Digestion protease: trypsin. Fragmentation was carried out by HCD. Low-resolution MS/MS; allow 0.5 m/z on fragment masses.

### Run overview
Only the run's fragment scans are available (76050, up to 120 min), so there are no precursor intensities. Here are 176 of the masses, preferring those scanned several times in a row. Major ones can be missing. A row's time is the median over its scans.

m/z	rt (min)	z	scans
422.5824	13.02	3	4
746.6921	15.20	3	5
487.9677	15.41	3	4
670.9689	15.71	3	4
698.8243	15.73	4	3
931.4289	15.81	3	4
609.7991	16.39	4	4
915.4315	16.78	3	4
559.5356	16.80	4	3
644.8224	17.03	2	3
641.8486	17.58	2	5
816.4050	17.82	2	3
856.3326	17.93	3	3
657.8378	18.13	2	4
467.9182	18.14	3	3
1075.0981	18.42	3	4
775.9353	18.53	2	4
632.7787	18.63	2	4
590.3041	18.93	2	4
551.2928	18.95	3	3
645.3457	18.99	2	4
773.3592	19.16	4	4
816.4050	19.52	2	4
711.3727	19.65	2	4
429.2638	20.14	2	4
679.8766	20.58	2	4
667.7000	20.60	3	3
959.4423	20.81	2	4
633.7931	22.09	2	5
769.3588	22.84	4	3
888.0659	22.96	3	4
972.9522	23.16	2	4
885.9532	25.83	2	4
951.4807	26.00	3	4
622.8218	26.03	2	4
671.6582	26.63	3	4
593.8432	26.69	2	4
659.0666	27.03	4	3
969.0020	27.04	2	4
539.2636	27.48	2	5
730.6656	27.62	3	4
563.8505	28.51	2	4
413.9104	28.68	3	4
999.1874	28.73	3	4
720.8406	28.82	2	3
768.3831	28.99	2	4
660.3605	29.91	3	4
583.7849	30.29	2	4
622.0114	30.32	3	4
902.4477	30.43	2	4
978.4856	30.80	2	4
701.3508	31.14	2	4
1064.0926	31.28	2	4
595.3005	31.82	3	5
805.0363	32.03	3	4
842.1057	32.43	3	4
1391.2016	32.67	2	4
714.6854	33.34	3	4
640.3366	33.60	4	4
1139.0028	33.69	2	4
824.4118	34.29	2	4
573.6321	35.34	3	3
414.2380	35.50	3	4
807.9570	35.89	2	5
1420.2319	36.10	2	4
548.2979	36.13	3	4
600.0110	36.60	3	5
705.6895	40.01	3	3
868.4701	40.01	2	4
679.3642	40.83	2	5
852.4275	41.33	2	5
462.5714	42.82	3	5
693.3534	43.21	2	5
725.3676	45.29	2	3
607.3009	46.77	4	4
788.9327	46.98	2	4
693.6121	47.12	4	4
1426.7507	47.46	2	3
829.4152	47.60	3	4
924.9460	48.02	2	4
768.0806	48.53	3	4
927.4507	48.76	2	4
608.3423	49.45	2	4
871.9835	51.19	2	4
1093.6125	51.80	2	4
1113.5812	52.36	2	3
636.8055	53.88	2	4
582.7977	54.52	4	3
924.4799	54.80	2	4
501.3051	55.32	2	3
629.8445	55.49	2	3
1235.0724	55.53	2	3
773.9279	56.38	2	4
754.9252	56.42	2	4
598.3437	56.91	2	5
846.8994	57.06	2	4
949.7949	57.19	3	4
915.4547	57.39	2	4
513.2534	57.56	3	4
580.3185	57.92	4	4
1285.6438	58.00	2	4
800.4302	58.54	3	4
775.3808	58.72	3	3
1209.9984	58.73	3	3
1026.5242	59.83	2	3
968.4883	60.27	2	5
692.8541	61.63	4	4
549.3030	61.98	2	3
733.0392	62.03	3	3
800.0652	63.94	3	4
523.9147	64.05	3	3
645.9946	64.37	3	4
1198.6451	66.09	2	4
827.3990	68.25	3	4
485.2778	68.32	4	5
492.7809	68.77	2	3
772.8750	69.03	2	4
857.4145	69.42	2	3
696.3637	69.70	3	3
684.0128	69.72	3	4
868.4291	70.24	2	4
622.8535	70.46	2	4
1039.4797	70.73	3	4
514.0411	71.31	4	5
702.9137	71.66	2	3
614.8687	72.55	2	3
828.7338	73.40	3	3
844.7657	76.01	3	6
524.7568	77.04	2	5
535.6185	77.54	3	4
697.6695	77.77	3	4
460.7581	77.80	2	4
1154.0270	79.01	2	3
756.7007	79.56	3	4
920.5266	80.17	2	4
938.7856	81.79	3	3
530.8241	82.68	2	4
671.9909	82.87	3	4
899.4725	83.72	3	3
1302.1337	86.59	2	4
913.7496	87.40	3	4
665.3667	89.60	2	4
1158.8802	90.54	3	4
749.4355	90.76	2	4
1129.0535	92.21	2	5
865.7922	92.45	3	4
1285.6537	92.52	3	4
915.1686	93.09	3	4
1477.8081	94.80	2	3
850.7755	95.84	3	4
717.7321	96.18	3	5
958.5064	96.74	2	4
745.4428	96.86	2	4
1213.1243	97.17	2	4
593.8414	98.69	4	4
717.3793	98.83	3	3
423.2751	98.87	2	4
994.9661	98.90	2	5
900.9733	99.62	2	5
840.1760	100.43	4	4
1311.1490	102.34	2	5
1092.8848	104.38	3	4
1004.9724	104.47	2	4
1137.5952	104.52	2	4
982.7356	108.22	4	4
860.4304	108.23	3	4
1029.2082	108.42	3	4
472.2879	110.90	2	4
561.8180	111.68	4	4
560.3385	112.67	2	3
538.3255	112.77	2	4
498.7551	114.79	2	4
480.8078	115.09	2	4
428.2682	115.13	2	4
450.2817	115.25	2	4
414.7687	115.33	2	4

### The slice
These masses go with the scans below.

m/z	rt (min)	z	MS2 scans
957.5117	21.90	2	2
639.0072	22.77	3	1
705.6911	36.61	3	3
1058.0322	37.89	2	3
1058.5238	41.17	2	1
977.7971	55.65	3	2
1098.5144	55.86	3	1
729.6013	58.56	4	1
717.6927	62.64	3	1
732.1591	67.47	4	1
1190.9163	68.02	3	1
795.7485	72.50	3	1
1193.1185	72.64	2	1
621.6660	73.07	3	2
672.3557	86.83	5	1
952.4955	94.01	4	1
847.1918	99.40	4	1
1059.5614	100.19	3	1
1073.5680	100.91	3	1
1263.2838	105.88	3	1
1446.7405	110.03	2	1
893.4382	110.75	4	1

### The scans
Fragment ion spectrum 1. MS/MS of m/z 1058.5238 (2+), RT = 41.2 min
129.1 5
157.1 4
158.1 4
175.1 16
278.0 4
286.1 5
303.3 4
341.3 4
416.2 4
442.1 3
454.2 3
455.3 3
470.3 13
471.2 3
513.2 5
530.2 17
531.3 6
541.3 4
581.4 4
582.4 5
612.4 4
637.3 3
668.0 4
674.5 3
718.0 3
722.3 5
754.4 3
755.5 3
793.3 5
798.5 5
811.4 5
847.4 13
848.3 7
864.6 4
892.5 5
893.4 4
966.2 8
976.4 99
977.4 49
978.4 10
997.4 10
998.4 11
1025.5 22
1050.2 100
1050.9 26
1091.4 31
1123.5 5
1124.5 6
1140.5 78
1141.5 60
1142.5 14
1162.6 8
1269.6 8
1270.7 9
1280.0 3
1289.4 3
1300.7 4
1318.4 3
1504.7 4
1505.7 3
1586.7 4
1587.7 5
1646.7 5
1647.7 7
Peak assignments:
175.1 → y1
303.3 → y3
416.2 → y4
530.2 → y5
847.4 → y8
976.4 → y9
1091.4 → y10
1504.7 → y13
1646.7 → y15
341.3 → b3
470.3 → b4
541.3 → b5
612.4 → b6
798.5 → b7
1025.5 → b9
1140.5 → b10
1269.6 → b11
1586.7 → b14
157.1 → y1-H2O
158.1 → y1-NH3
286.1 → y3-NH3
1300.7 → y12-H2O
1123.5 → b10-NH3
129.1 → a1
997.4 → a9
471.2 → b4 13C
531.3 → y5 13C
848.3 → y8 13C
977.4 → y9 13C
1141.5 → b10 13C
1505.7 → y13 13C
1587.7 → b14 13C
Putative IDs:
* RIAEAAWQVN(deam)ESTENIGAR [0.99]

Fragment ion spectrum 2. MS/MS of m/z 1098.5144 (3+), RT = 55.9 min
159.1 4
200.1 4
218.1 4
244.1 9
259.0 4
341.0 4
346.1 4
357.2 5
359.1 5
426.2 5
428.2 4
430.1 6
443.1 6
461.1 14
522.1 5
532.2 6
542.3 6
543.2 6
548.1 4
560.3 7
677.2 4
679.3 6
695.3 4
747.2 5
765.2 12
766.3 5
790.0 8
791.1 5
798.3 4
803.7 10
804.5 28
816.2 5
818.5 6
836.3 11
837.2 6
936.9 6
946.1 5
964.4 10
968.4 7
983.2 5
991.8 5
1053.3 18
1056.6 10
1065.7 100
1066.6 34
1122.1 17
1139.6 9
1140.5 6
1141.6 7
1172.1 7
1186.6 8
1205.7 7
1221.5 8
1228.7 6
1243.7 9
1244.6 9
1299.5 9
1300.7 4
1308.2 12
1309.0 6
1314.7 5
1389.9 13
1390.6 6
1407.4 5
Peak assignments: none made
Putative IDs: none found

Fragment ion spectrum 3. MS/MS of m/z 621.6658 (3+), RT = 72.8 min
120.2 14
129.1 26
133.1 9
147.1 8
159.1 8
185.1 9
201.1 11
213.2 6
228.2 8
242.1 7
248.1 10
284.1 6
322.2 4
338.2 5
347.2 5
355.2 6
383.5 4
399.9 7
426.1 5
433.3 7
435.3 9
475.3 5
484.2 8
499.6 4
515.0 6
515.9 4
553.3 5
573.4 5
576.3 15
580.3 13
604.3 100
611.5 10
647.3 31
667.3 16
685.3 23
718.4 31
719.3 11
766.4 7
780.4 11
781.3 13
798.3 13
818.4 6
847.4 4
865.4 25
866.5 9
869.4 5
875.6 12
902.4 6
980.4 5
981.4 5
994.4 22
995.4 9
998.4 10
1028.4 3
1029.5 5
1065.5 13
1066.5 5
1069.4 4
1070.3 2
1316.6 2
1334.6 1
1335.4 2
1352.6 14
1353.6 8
Peak assignments:
147.1 → y1
248.1 → y2
347.2 → y3
475.3 → y4
576.3 → y5
647.3 → y6
718.4 → y7
865.4 → y8
433.3 → y8++
994.4 → y9
1065.5 → y10
242.1 → b2
355.2 → b3
484.2 → b4
685.3 → b6
798.3 → b7
869.4 → b8
435.3 → b8++
998.4 → b9
573.4 → b10++
129.1 → y1-H2O
338.2 → b3-NH3
553.3 → b5-H2O
667.3 → b6-H2O
780.4 → b7-H2O
781.3 → b7-NH3
426.1 → b8-H2O++
980.4 → b9-H2O
120.2 → F immonium
719.3 → y7 13C
866.5 → y8 13C
995.4 → y9 13C
1066.5 → y10 13C
Putative IDs:
* QLIESNIAEFAATQVTK [0.99]

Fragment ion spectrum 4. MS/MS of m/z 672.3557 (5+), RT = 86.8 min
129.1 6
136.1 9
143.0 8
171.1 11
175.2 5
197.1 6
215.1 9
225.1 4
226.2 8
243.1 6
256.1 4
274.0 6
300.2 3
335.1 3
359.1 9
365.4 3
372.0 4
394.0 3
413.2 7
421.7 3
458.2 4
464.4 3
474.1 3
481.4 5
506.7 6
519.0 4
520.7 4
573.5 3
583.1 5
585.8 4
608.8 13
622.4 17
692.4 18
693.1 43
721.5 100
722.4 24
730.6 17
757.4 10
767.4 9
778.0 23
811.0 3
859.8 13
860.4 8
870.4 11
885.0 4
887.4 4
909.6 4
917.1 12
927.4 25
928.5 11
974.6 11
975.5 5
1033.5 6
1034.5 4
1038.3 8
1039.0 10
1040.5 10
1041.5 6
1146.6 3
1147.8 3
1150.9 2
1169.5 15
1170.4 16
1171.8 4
Peak assignments:
175.2 → y1
458.2 → y4
608.8 → y10++
721.5 → y12++
778.0 → y13++
917.1 → y15++
974.6 → y16++
1039.0 → y18++
693.1 → y18+++
730.6 → y19+++
274.0 → b3
757.4 → b7
870.4 → b8
927.4 → b9
1040.5 → b10
520.7 → b10++
1169.5 → b11
256.1 → b3-H2O
359.1 → a4
474.1 → a5
136.1 → Y immonium
928.5 → b9 13C
1041.5 → b10 13C
Putative IDs:
* GSELDRVLGLELGADDYLPKPFNDRELVAR [0.99]

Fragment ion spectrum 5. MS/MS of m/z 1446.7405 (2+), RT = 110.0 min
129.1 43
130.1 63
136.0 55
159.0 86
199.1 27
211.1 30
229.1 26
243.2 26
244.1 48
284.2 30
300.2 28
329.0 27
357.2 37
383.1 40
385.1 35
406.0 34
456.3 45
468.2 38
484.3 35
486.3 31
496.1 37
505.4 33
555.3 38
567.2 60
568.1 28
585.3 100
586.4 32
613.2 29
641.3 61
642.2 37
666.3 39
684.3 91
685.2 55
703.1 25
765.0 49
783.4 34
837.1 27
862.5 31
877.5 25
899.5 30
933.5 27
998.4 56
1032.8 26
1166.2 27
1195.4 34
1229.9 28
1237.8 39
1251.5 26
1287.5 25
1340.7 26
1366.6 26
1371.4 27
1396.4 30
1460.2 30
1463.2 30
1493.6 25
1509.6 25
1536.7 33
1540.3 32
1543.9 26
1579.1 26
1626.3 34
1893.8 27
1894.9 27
Peak assignments:
244.1 → y2
933.5 → y8
1032.8 → y9
1195.4 → y10
1893.8 → y17
229.1 → b2
585.3 → b6
684.3 → b7
783.4 → b8
998.4 → b10
211.1 → b2-H2O
383.1 → b4-H2O
496.1 → b5-H2O
567.2 → b6-H2O
666.3 → b7-H2O
1493.6 → b16-NH3
486.3 → a5
136.0 → Y immonium
159.0 → W immonium
568.1 → b6-H2O 13C
586.4 → b6 13C
1894.9 → y17 13C
Putative IDs:
* EVGDLAVVNTPAGEASWYVNAIEYVKP via the M+1 peak [0.90]

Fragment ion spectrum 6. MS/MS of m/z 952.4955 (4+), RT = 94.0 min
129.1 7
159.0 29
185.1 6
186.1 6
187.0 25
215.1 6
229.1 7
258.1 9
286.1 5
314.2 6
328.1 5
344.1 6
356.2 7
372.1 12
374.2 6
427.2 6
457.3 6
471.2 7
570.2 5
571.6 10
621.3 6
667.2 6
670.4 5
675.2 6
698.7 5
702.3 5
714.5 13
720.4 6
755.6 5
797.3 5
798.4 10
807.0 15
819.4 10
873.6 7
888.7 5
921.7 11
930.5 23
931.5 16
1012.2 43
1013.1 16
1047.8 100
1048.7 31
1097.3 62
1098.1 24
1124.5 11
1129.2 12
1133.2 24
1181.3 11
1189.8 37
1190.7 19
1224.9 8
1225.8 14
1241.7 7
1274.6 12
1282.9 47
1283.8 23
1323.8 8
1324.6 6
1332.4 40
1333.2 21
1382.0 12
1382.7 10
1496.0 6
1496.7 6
Peak assignments:
374.2 → y3
714.5 → y6
873.6 → y16++
930.5 → y17++
1012.2 → y18++
675.2 → y18+++
1047.8 → y19++
1097.3 → y20++
187.0 → b2
258.1 → b3
372.1 → b4
1225.8 → b24++
129.1 → y1-H2O
229.1 → y2-NH3
356.2 → y3-H2O
570.2 → b6-NH3
1496.7 → b15-NH3
159.0 → a2
344.1 → a4
Putative IDs:
* SVANSQSIDLVVDANTVAYNSSDVKDITADVLKQVK [0.90]

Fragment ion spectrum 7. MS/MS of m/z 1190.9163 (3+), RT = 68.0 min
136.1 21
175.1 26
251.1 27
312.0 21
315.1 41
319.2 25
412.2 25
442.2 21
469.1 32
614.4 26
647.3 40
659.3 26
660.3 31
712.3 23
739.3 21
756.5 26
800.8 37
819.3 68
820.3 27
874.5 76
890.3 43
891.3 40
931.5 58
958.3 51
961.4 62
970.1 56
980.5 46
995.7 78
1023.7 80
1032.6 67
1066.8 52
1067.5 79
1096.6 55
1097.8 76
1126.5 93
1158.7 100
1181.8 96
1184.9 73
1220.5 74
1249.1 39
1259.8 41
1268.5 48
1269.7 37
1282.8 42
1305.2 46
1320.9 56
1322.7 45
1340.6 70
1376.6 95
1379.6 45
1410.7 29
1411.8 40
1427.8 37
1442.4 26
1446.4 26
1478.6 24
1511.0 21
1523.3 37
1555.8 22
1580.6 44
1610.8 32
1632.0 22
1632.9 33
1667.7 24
Peak assignments:
175.1 → y1
319.2 → y3
819.3 → y9
890.3 → y10
961.4 → y11
1032.6 → y12
1220.5 → y14
660.3 → y15++
1580.6 → y18
980.5 → y21++
756.5 → b14++
1610.8 → b15
874.5 → b16++
995.7 → b18++
1126.5 → b21++
1269.7 → b24++
1305.2 → b25++
1340.6 → b26++
1376.6 → b27++
1184.9 → precursor-H2O+++
820.3 → y9 13C
Putative IDs:
* EIIDSRGNPTVEAEVHLEGGFVGMAAAPSGASTGSR via the M+1 peak [0.90]

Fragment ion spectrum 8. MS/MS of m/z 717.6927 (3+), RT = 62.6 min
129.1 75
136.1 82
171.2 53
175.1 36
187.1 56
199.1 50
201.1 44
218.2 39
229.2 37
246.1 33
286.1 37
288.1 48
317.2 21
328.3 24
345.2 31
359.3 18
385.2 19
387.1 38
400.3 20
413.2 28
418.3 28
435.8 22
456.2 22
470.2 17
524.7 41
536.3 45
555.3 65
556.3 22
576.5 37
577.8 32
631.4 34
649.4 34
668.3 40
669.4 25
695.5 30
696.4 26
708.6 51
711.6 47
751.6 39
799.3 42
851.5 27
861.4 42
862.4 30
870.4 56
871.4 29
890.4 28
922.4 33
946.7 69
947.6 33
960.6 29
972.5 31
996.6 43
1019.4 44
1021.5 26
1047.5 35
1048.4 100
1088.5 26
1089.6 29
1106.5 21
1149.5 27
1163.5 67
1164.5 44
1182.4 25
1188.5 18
Peak assignments:
175.1 → y1
246.1 → y2
317.2 → y3
418.3 → y4
555.3 → y5
668.3 → y6
799.3 → y7
400.3 → y7++
870.4 → y8
435.8 → y8++
631.4 → y11++
695.5 → y12++
649.4 → b5
890.4 → b7
1019.4 → b8
1182.4 → b9
136.1 → Y immonium
556.3 → y5 13C
871.4 → y8 13C
Putative IDs:
* FSEERLQEYVAMLHTAAR [0.99]

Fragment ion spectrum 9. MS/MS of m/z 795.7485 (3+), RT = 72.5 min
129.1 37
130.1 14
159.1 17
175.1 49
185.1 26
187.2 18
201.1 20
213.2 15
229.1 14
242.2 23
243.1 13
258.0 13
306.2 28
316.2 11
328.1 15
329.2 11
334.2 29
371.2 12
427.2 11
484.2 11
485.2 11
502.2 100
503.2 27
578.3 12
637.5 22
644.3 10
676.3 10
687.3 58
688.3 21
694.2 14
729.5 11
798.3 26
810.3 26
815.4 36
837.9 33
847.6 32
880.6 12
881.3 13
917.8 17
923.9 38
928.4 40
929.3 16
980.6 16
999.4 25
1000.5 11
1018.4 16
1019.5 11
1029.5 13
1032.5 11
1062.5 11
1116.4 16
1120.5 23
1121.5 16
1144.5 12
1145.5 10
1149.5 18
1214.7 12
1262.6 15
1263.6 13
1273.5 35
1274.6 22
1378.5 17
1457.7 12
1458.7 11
Peak assignments:
175.1 → y3++
502.2 → y5
687.3 → y7
999.4 → y10
923.9 → y17++
242.2 → b2
1144.5 → b10
1273.5 → b11
637.5 → b11++
694.2 → b12++
129.1 → y1-H2O
484.2 → y5-H2O
485.2 → y5-NH3
729.5 → y14++ or b13++
798.3 → b7-NH3 or y8-NH3
815.4 → y8 or b7
928.4 → y9 or b8
1457.7 → y14 or b13
503.2 → y5 13C
688.3 → y7 13C
1000.5 → y10 13C
1145.5 → b10 13C
1274.6 → b11 13C
Putative IDs:
* KLPAEEFLSEELALQGQPGNSK [0.99]

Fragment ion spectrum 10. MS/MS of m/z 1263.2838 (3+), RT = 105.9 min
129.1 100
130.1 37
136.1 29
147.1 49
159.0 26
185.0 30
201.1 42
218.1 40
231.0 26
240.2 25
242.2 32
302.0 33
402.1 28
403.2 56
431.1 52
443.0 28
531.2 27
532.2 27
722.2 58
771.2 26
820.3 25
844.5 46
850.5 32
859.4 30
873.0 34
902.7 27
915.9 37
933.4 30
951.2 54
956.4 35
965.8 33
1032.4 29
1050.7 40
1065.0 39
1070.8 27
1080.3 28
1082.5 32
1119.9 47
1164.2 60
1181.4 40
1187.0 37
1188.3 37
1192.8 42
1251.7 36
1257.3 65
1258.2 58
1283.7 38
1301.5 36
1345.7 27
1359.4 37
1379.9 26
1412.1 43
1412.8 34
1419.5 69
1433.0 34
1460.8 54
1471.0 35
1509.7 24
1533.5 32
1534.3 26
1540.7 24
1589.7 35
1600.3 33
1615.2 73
Peak assignments:
147.1 → y1
218.1 → y2
402.1 → y4
531.2 → y5
844.5 → y8
1460.8 → y14
1589.7 → y15
859.4 → y16++
915.9 → y17++
965.8 → y18++
1050.7 → y20++
1188.3 → y22++
1533.5 → y27++
1615.2 → y28++
231.0 → b2
302.0 → b3
431.1 → b4
722.2 → b6
951.2 → b8
1540.7 → b12
771.2 → b12++
873.0 → b14++
1164.2 → b19++
1192.8 → b20++
129.1 → y1-H2O
933.4 → b8-H2O
850.5 → b7 or y16-H2O++
1080.3 → b9-H2O or b28-H2O+++
1257.3 → precursor-H2O+++
136.1 → Y immonium
159.0 → W immonium
Putative IDs:
* DDAEKYQTFWQQFGLVLKEGPAEDFANQEAIAK via the M+1 peak [0.98]

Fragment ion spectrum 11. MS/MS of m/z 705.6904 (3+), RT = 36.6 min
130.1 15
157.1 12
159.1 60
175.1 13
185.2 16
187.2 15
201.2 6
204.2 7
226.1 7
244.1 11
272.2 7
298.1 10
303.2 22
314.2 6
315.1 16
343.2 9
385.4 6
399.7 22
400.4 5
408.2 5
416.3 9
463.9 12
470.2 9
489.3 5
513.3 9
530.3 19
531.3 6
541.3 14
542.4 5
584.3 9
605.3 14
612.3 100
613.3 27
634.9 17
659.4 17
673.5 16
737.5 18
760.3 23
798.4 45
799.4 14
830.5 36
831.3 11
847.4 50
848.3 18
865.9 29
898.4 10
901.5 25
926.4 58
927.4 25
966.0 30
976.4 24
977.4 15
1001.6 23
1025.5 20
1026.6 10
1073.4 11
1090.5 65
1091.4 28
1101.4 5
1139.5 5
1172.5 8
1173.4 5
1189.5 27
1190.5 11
Relative to scan 1, the neutral mass is about 0.98 Da lighter. Recurring here: scan 1's b7, b9, y1, y3, y4, y5, y8 and y9.
Peak assignments:
175.1 → y1
303.2 → y3
416.3 → y4
530.3 → y5
760.3 → y7
847.4 → y8
976.4 → y9
1090.5 → y10
1189.5 → y11
470.2 → b4
541.3 → b5
612.3 → b6
798.4 → b7
399.7 → b7++
926.4 → b8
463.9 → b8++
1025.5 → b9
1139.5 → b10
634.9 → b11++
157.1 → y1-H2O
1073.4 → y10-NH3
1172.5 → y11-NH3
584.3 → a6
659.4 → y6 or y12++
159.1 → W immonium
531.3 → y5 13C
542.4 → b5 13C
613.3 → b6 13C
799.4 → b7 13C
848.3 → y8 13C
927.4 → b8 13C
977.4 → y9 13C
1026.6 → b9 13C
1091.4 → y10 13C
1173.4 → y11-NH3 13C
1190.5 → y11 13C
Putative IDs:
* RIAEAAWQVNESTENIGAR [0.99]

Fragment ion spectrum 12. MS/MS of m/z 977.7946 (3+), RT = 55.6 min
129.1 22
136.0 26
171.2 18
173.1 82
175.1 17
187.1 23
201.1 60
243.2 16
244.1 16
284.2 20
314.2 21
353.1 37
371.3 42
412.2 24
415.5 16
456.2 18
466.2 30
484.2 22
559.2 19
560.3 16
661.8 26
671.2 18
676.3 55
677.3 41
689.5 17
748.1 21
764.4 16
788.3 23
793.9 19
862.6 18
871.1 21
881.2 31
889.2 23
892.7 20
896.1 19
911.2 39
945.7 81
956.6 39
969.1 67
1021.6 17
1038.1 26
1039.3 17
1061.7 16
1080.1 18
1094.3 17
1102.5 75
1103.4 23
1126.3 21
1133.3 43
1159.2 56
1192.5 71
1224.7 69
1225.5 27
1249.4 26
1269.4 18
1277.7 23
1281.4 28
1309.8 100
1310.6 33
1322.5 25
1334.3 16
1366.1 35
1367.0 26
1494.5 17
Peak assignments:
1322.5 → y11
661.8 → y11++
1494.5 → y13
881.2 → y15++
1038.1 → y18++
1102.5 → y19++
1159.2 → y20++
1224.7 → y21++
1281.4 → y22++
1309.8 → y23++
1366.1 → y24++
911.2 → y24+++
201.1 → b2
314.2 → b3
371.3 → b4
484.2 → b5
956.6 → b18++
1133.3 → b21++
129.1 → y1-H2O
466.2 → b5-H2O
173.1 → a2
748.1 → b14++ or y13++
Putative IDs:
* SIIGLMIESNIHEGN(deam)QSSEQPRSEM(ox)K [0.70]
* SIIGLMIESNIHEGNQSSEQ(deam)PRSEM(ox)K [0.05]

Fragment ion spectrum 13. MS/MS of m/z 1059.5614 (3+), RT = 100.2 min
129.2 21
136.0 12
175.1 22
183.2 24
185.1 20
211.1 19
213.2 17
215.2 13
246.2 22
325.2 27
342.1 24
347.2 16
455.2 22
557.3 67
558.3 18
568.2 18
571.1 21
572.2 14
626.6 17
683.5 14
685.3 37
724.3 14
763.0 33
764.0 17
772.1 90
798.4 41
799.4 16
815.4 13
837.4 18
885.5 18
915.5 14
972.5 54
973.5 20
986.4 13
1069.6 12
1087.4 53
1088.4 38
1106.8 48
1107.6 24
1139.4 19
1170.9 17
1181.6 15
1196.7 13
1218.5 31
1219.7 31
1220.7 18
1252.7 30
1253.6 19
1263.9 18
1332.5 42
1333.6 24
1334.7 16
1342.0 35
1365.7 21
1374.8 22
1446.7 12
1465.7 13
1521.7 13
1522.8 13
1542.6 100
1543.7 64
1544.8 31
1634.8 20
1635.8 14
Peak assignments:
175.1 → y1
246.2 → y2
347.2 → y3
557.3 → y5
685.3 → y6
915.5 → y8
972.5 → y9
1087.4 → y10
1218.5 → y11
1332.5 → y12
1542.6 → y14
772.1 → y14++
798.4 → b6
1139.4 → b9
1252.7 → b10
1365.7 → b11
683.5 → b11++
1521.7 → b13
1634.8 → b14
1069.6 → y10-H2O
763.0 → y14-H2O++
1446.7 → b12-H2O
558.3 → y5 13C
799.4 → b6 13C
973.5 → y9 13C
1088.4 → y10 13C
1253.6 → b10 13C
1333.6 → y12 13C
1522.8 → b13 13C
1543.7 → y14 13C
1635.8 → b14 13C
Putative IDs:
* LLKEWQPDEIIVGLPLNMDGTEQPLTAR [0.99]

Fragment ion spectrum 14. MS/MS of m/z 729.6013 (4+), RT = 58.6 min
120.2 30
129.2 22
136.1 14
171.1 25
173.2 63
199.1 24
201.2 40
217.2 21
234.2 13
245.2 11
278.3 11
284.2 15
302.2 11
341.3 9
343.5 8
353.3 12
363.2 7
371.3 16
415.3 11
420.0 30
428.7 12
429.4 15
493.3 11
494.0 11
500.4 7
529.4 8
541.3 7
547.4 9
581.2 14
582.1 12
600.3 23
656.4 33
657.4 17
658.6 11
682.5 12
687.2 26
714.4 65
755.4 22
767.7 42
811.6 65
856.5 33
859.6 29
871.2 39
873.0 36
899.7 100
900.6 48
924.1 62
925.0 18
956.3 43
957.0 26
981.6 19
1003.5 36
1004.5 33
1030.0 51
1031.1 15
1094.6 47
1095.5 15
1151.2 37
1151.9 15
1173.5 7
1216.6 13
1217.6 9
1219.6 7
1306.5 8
Peak assignments:
278.3 → y2
1306.5 → y11
873.0 → y15++
1030.0 → y18++
687.2 → y18+++
1094.6 → y19++
1151.2 → y20++
767.7 → y20+++
1216.6 → y21++
811.6 → y21+++
201.2 → b2
371.3 → b4
956.3 → b18++
924.1 → b25+++
129.2 → y1-H2O
353.3 → b4-H2O
173.2 → a2
429.4 → b8++ or y7-H2O++
Putative IDs:
* SIIGLMIESNIHEGN(deam)QSSEQPRSEMK [0.55]
* SIIGLMIESNIHEGNQ(deam)SSEQPRSEMK [0.20]
* SIIGLMIESNIHEGNQSSEQPR(cit)SEMK [0.10]
* SIIGLMIESN(deam)IHEGNQSSEQPRSEMK [0.10]

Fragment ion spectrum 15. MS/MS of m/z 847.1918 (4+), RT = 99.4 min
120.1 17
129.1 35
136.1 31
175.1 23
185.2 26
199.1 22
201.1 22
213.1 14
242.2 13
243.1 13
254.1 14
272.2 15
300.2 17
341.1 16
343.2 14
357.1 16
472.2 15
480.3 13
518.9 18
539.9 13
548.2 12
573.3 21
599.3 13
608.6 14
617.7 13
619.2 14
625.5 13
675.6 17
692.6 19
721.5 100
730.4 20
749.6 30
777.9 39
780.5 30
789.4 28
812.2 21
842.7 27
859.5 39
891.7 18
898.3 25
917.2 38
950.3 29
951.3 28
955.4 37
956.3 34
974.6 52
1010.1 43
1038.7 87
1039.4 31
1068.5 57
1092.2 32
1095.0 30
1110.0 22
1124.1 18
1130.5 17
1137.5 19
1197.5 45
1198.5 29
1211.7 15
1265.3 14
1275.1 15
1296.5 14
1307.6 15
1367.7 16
Peak assignments: none made
Putative IDs: not identified

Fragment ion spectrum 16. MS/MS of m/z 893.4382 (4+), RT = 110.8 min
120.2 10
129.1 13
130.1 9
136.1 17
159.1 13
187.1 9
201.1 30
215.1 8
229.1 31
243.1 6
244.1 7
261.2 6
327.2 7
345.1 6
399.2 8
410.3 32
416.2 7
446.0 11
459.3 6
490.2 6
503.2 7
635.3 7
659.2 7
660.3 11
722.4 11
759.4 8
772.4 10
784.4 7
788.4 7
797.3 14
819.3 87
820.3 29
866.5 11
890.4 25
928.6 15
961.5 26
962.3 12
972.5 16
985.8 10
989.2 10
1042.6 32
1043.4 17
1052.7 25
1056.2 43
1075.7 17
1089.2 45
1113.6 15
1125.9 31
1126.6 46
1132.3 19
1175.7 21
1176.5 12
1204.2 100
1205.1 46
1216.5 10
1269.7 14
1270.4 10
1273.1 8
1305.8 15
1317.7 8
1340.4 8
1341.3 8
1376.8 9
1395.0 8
Peak assignments:
635.3 → y7
722.4 → y8
819.3 → y9
410.3 → y9++
890.4 → y10
961.5 → y11
660.3 → y15++
243.1 → b2
1052.7 → b20++
1125.9 → b21++
1175.7 → b22++
784.4 → b22+++
1204.2 → b23++
1269.7 → b24++
244.1 → y2-H2O
490.2 → y5-NH3
215.1 → a2
120.2 → F immonium
820.3 → y9 13C
962.3 → y11 13C
Putative IDs:
* EIIDSRGNPTVEAEVHLEGGFVGMAAAPSGASTGSR via the M+1 peak [0.40]

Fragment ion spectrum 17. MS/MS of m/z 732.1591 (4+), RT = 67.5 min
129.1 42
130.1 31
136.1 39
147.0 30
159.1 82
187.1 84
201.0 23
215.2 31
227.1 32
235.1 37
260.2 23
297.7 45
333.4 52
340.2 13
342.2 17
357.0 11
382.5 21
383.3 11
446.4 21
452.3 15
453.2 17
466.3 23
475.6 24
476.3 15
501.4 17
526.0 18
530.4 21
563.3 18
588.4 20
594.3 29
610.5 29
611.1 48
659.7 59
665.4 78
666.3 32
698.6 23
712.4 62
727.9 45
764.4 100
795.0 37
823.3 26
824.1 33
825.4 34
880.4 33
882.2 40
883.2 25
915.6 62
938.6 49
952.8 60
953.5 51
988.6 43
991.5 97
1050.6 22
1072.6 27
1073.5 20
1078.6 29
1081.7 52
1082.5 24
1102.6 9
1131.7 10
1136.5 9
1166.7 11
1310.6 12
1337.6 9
Peak assignments:
147.0 → y1
260.2 → y2
187.1 → y3++
712.4 → y6
357.0 → y6++
825.4 → y7
1050.6 → y9
526.0 → y9++
795.0 → y14++
530.4 → y14+++
823.3 → y15++
952.8 → y17++
988.6 → y18++
1081.7 → y19++
1166.7 → y21++
136.1 → b2++
466.3 → b4
594.3 → b5
297.7 → b5++
665.4 → b6
333.4 → b6++
764.4 → b7
475.6 → b8++
1078.6 → b10
1337.6 → b12
938.6 → b17++
1072.6 → y19-H2O++
129.1 → a1 or y1-H2O
727.9 → precursor-H2O++++
159.1 → W immonium
666.3 → b6 13C
Putative IDs:
* RIPVQAVWAGW(ox)GHASENPKLPELLLK [0.70]

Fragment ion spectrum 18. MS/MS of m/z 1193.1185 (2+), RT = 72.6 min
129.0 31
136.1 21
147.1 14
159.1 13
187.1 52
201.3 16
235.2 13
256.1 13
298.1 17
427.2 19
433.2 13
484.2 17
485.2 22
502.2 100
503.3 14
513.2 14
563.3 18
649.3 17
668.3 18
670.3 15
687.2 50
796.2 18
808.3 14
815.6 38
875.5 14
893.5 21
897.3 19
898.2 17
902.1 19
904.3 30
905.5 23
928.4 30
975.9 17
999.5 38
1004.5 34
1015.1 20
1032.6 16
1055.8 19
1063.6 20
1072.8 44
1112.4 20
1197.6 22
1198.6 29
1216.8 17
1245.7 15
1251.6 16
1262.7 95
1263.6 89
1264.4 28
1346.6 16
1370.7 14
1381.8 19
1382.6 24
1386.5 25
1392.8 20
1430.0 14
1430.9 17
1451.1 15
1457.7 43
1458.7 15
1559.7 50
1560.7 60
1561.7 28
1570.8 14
Same neutral mass as scan 9, in a different charge state and at about the same time. Shared peaks include scan 9's y5, y7 and y10.
Peak assignments:
147.1 → y1
502.2 → y5
687.2 → y7
999.5 → y10
1112.4 → y11
1370.7 → y13
1457.7 → y14
1072.8 → y20++
668.3 → b6
1386.5 → b12
129.0 → y1-H2O
484.2 → y5-H2O
485.2 → y5-NH3
670.3 → y7-NH3
1015.1 → y19-H2O++
815.6 → y8 or b7
928.4 → y9 or b8
1570.8 → y15 or b14
503.3 → y5 13C
1458.7 → y14 13C
Putative IDs:
* KLPAEEFLSEELALQGQPGNSK [0.99]

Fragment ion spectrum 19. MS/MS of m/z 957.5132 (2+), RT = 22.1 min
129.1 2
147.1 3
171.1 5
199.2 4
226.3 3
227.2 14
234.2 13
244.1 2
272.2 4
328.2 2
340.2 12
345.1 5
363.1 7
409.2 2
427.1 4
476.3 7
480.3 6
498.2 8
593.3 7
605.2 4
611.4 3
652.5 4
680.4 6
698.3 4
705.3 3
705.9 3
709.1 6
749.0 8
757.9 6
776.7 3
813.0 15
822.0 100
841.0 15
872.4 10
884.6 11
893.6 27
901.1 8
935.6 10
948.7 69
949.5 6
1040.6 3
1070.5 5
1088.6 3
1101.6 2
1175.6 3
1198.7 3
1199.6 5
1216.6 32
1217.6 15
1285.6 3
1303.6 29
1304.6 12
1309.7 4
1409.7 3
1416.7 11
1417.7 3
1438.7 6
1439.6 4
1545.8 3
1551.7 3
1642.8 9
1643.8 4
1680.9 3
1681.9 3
Peak assignments:
147.1 → y1
234.2 → y2
363.1 → y3
476.3 → y4
605.2 → y5
1216.6 → y10
1303.6 → y11
652.5 → y11++
1416.7 → y12
709.1 → y12++
1545.8 → y13
1642.8 → y14
822.0 → y14++
901.1 → y16++
171.1 → b2
272.2 → b3
498.2 → b5
611.4 → b6
698.3 → b7
1309.7 → b12
1438.7 → b13
1551.7 → b14
1680.9 → b15
841.0 → b15++
884.6 → b16++
129.1 → y1-H2O
345.1 → y3-H2O
1101.6 → y9-H2O
1198.7 → y10-H2O
1199.6 → y10-NH3
1285.6 → y11-H2O
813.0 → y14-H2O++
480.3 → b5-H2O
593.3 → b6-H2O
680.4 → b7-H2O
244.1 → a3
872.4 → y7-NH3 or y15++
948.7 → precursor-H2O++
1217.6 → y10 13C
1304.6 → y11 13C
1417.7 → y12 13C
1439.6 → b13 13C
1643.8 → y14 13C
1681.9 → b15 13C
Putative IDs:
* LGTPELSPTERKELESK [0.99]

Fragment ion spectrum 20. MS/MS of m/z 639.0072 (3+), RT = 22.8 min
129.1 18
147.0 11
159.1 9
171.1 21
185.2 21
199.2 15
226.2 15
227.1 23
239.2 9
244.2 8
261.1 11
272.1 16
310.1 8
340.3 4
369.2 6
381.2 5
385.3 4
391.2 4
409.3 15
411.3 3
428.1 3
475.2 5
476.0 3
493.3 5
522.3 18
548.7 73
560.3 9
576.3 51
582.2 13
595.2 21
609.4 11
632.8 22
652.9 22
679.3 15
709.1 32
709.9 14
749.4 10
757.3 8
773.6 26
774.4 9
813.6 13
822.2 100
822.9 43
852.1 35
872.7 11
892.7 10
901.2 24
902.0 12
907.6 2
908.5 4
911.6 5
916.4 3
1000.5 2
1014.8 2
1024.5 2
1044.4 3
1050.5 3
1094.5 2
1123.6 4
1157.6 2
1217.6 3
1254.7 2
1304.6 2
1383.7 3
Peak assignments: none made
Putative IDs: unknown

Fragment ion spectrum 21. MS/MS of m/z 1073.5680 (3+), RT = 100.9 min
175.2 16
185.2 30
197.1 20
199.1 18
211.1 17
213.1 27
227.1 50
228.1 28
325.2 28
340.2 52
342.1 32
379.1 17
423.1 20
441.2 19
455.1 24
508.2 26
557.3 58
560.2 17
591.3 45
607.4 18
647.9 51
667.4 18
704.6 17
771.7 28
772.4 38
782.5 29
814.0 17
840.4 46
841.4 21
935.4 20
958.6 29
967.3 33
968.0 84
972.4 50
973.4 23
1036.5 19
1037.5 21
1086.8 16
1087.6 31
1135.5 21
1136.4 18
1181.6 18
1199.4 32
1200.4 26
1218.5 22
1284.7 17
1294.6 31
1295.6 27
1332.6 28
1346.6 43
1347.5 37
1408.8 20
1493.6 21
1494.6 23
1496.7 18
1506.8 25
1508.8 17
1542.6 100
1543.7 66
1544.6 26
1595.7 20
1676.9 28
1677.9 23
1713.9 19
Peak assignments:
175.2 → y1
557.3 → y5
972.4 → y9
1087.6 → y10
1218.5 → y11
1332.6 → y12
1542.6 → y14
772.4 → y14++
1496.7 → y26++
227.1 → b2
840.4 → b6
1181.6 → b9
591.3 → b9++
1294.6 → b10
647.9 → b10++
704.6 → b11++
1506.8 → b12
782.5 → b13++
1676.9 → b14
508.2 → b4-H2O
199.1 → a2 or b3++
841.4 → b6 13C
973.4 → y9 13C
1295.6 → b10 13C
1543.7 → y14 13C
1677.9 → b14 13C
Putative IDs:
* LLK(ac)EWQPDEIIVGLPLNMDGTEQPLTAR [0.30]

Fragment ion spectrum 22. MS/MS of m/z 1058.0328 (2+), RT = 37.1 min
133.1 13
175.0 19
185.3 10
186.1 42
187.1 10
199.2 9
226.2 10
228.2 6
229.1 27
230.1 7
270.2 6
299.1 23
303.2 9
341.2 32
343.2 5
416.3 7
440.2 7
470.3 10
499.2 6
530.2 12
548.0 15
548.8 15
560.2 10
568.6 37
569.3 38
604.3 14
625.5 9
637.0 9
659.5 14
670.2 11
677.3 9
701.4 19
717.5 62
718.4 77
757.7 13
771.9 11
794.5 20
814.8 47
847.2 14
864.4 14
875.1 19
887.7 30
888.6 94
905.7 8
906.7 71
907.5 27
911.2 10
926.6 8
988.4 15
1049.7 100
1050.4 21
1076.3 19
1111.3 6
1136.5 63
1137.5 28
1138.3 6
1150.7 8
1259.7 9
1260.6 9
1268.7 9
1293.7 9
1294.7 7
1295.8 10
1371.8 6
Same neutral mass as scan 11, at another charge. Recurring here: scan 11's b4, b8, y1, y3, y4, y5 and y8.
Peak assignments:
175.0 → y1
303.2 → y3
416.3 → y4
530.2 → y5
847.2 → y8
887.7 → y16++
270.2 → b2
341.2 → b3
470.3 → b4
926.6 → b8
1268.7 → b11
228.2 → y2-H2O
229.1 → y2-NH3
659.5 → y6 or y12++
Putative IDs:
* RIAEAAWQVNESTENIGAR [0.99]

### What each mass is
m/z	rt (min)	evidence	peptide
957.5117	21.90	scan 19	LGTPELSPTERKELESK
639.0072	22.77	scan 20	unknown
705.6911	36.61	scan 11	RIAEAAWQVNESTENIGAR
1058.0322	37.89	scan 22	RIAEAAWQVNESTENIGAR
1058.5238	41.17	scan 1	RIAEAAWQVN(deam)ESTENIGAR
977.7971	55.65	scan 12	SIIGLMIESNIHEGN(deam)QSSEQPRSEM(ox)K (uncertain)
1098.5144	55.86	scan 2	unknown
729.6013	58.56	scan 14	SIIGLMIESNIHEGN(deam)QSSEQPRSEMK (site uncertain)
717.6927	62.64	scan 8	FSEERLQEYVAMLHTAAR
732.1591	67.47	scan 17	RIPVQAVWAGW(ox)GHASENPKLPELLLK (uncertain)
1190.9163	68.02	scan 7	EIIDSRGNPTVEAEVHLEGGFVGMAAAPSGASTGSR via the M+1 peak
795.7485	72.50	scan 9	KLPAEEFLSEELALQGQPGNSK
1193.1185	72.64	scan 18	KLPAEEFLSEELALQGQPGNSK
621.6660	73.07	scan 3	QLIESNIAEFAATQVTK
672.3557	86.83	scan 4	GSELDRVLGLELGADDYLPKPFNDRELVAR
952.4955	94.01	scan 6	SVANSQSIDLVVDANTVAYNSSDVKDITADVLKQVK
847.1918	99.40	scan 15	unknown
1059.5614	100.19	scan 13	LLKEWQPDEIIVGLPLNMDGTEQPLTAR
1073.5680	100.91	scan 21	LLK(ac)EWQPDEIIVGLPLNMDGTEQPLTAR (only a guess)
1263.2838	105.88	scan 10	DDAEKYQTFWQQFGLVLKEGPAEDFANQEAIAK via the M+1 peak
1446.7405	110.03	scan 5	EVGDLAVVNTPAGEASWYVNAIEYVKP via the M+1 peak
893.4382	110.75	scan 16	EIIDSRGNPTVEAEVHLEGGFVGMAAAPSGASTGSR via the M+1 peak (only a guess)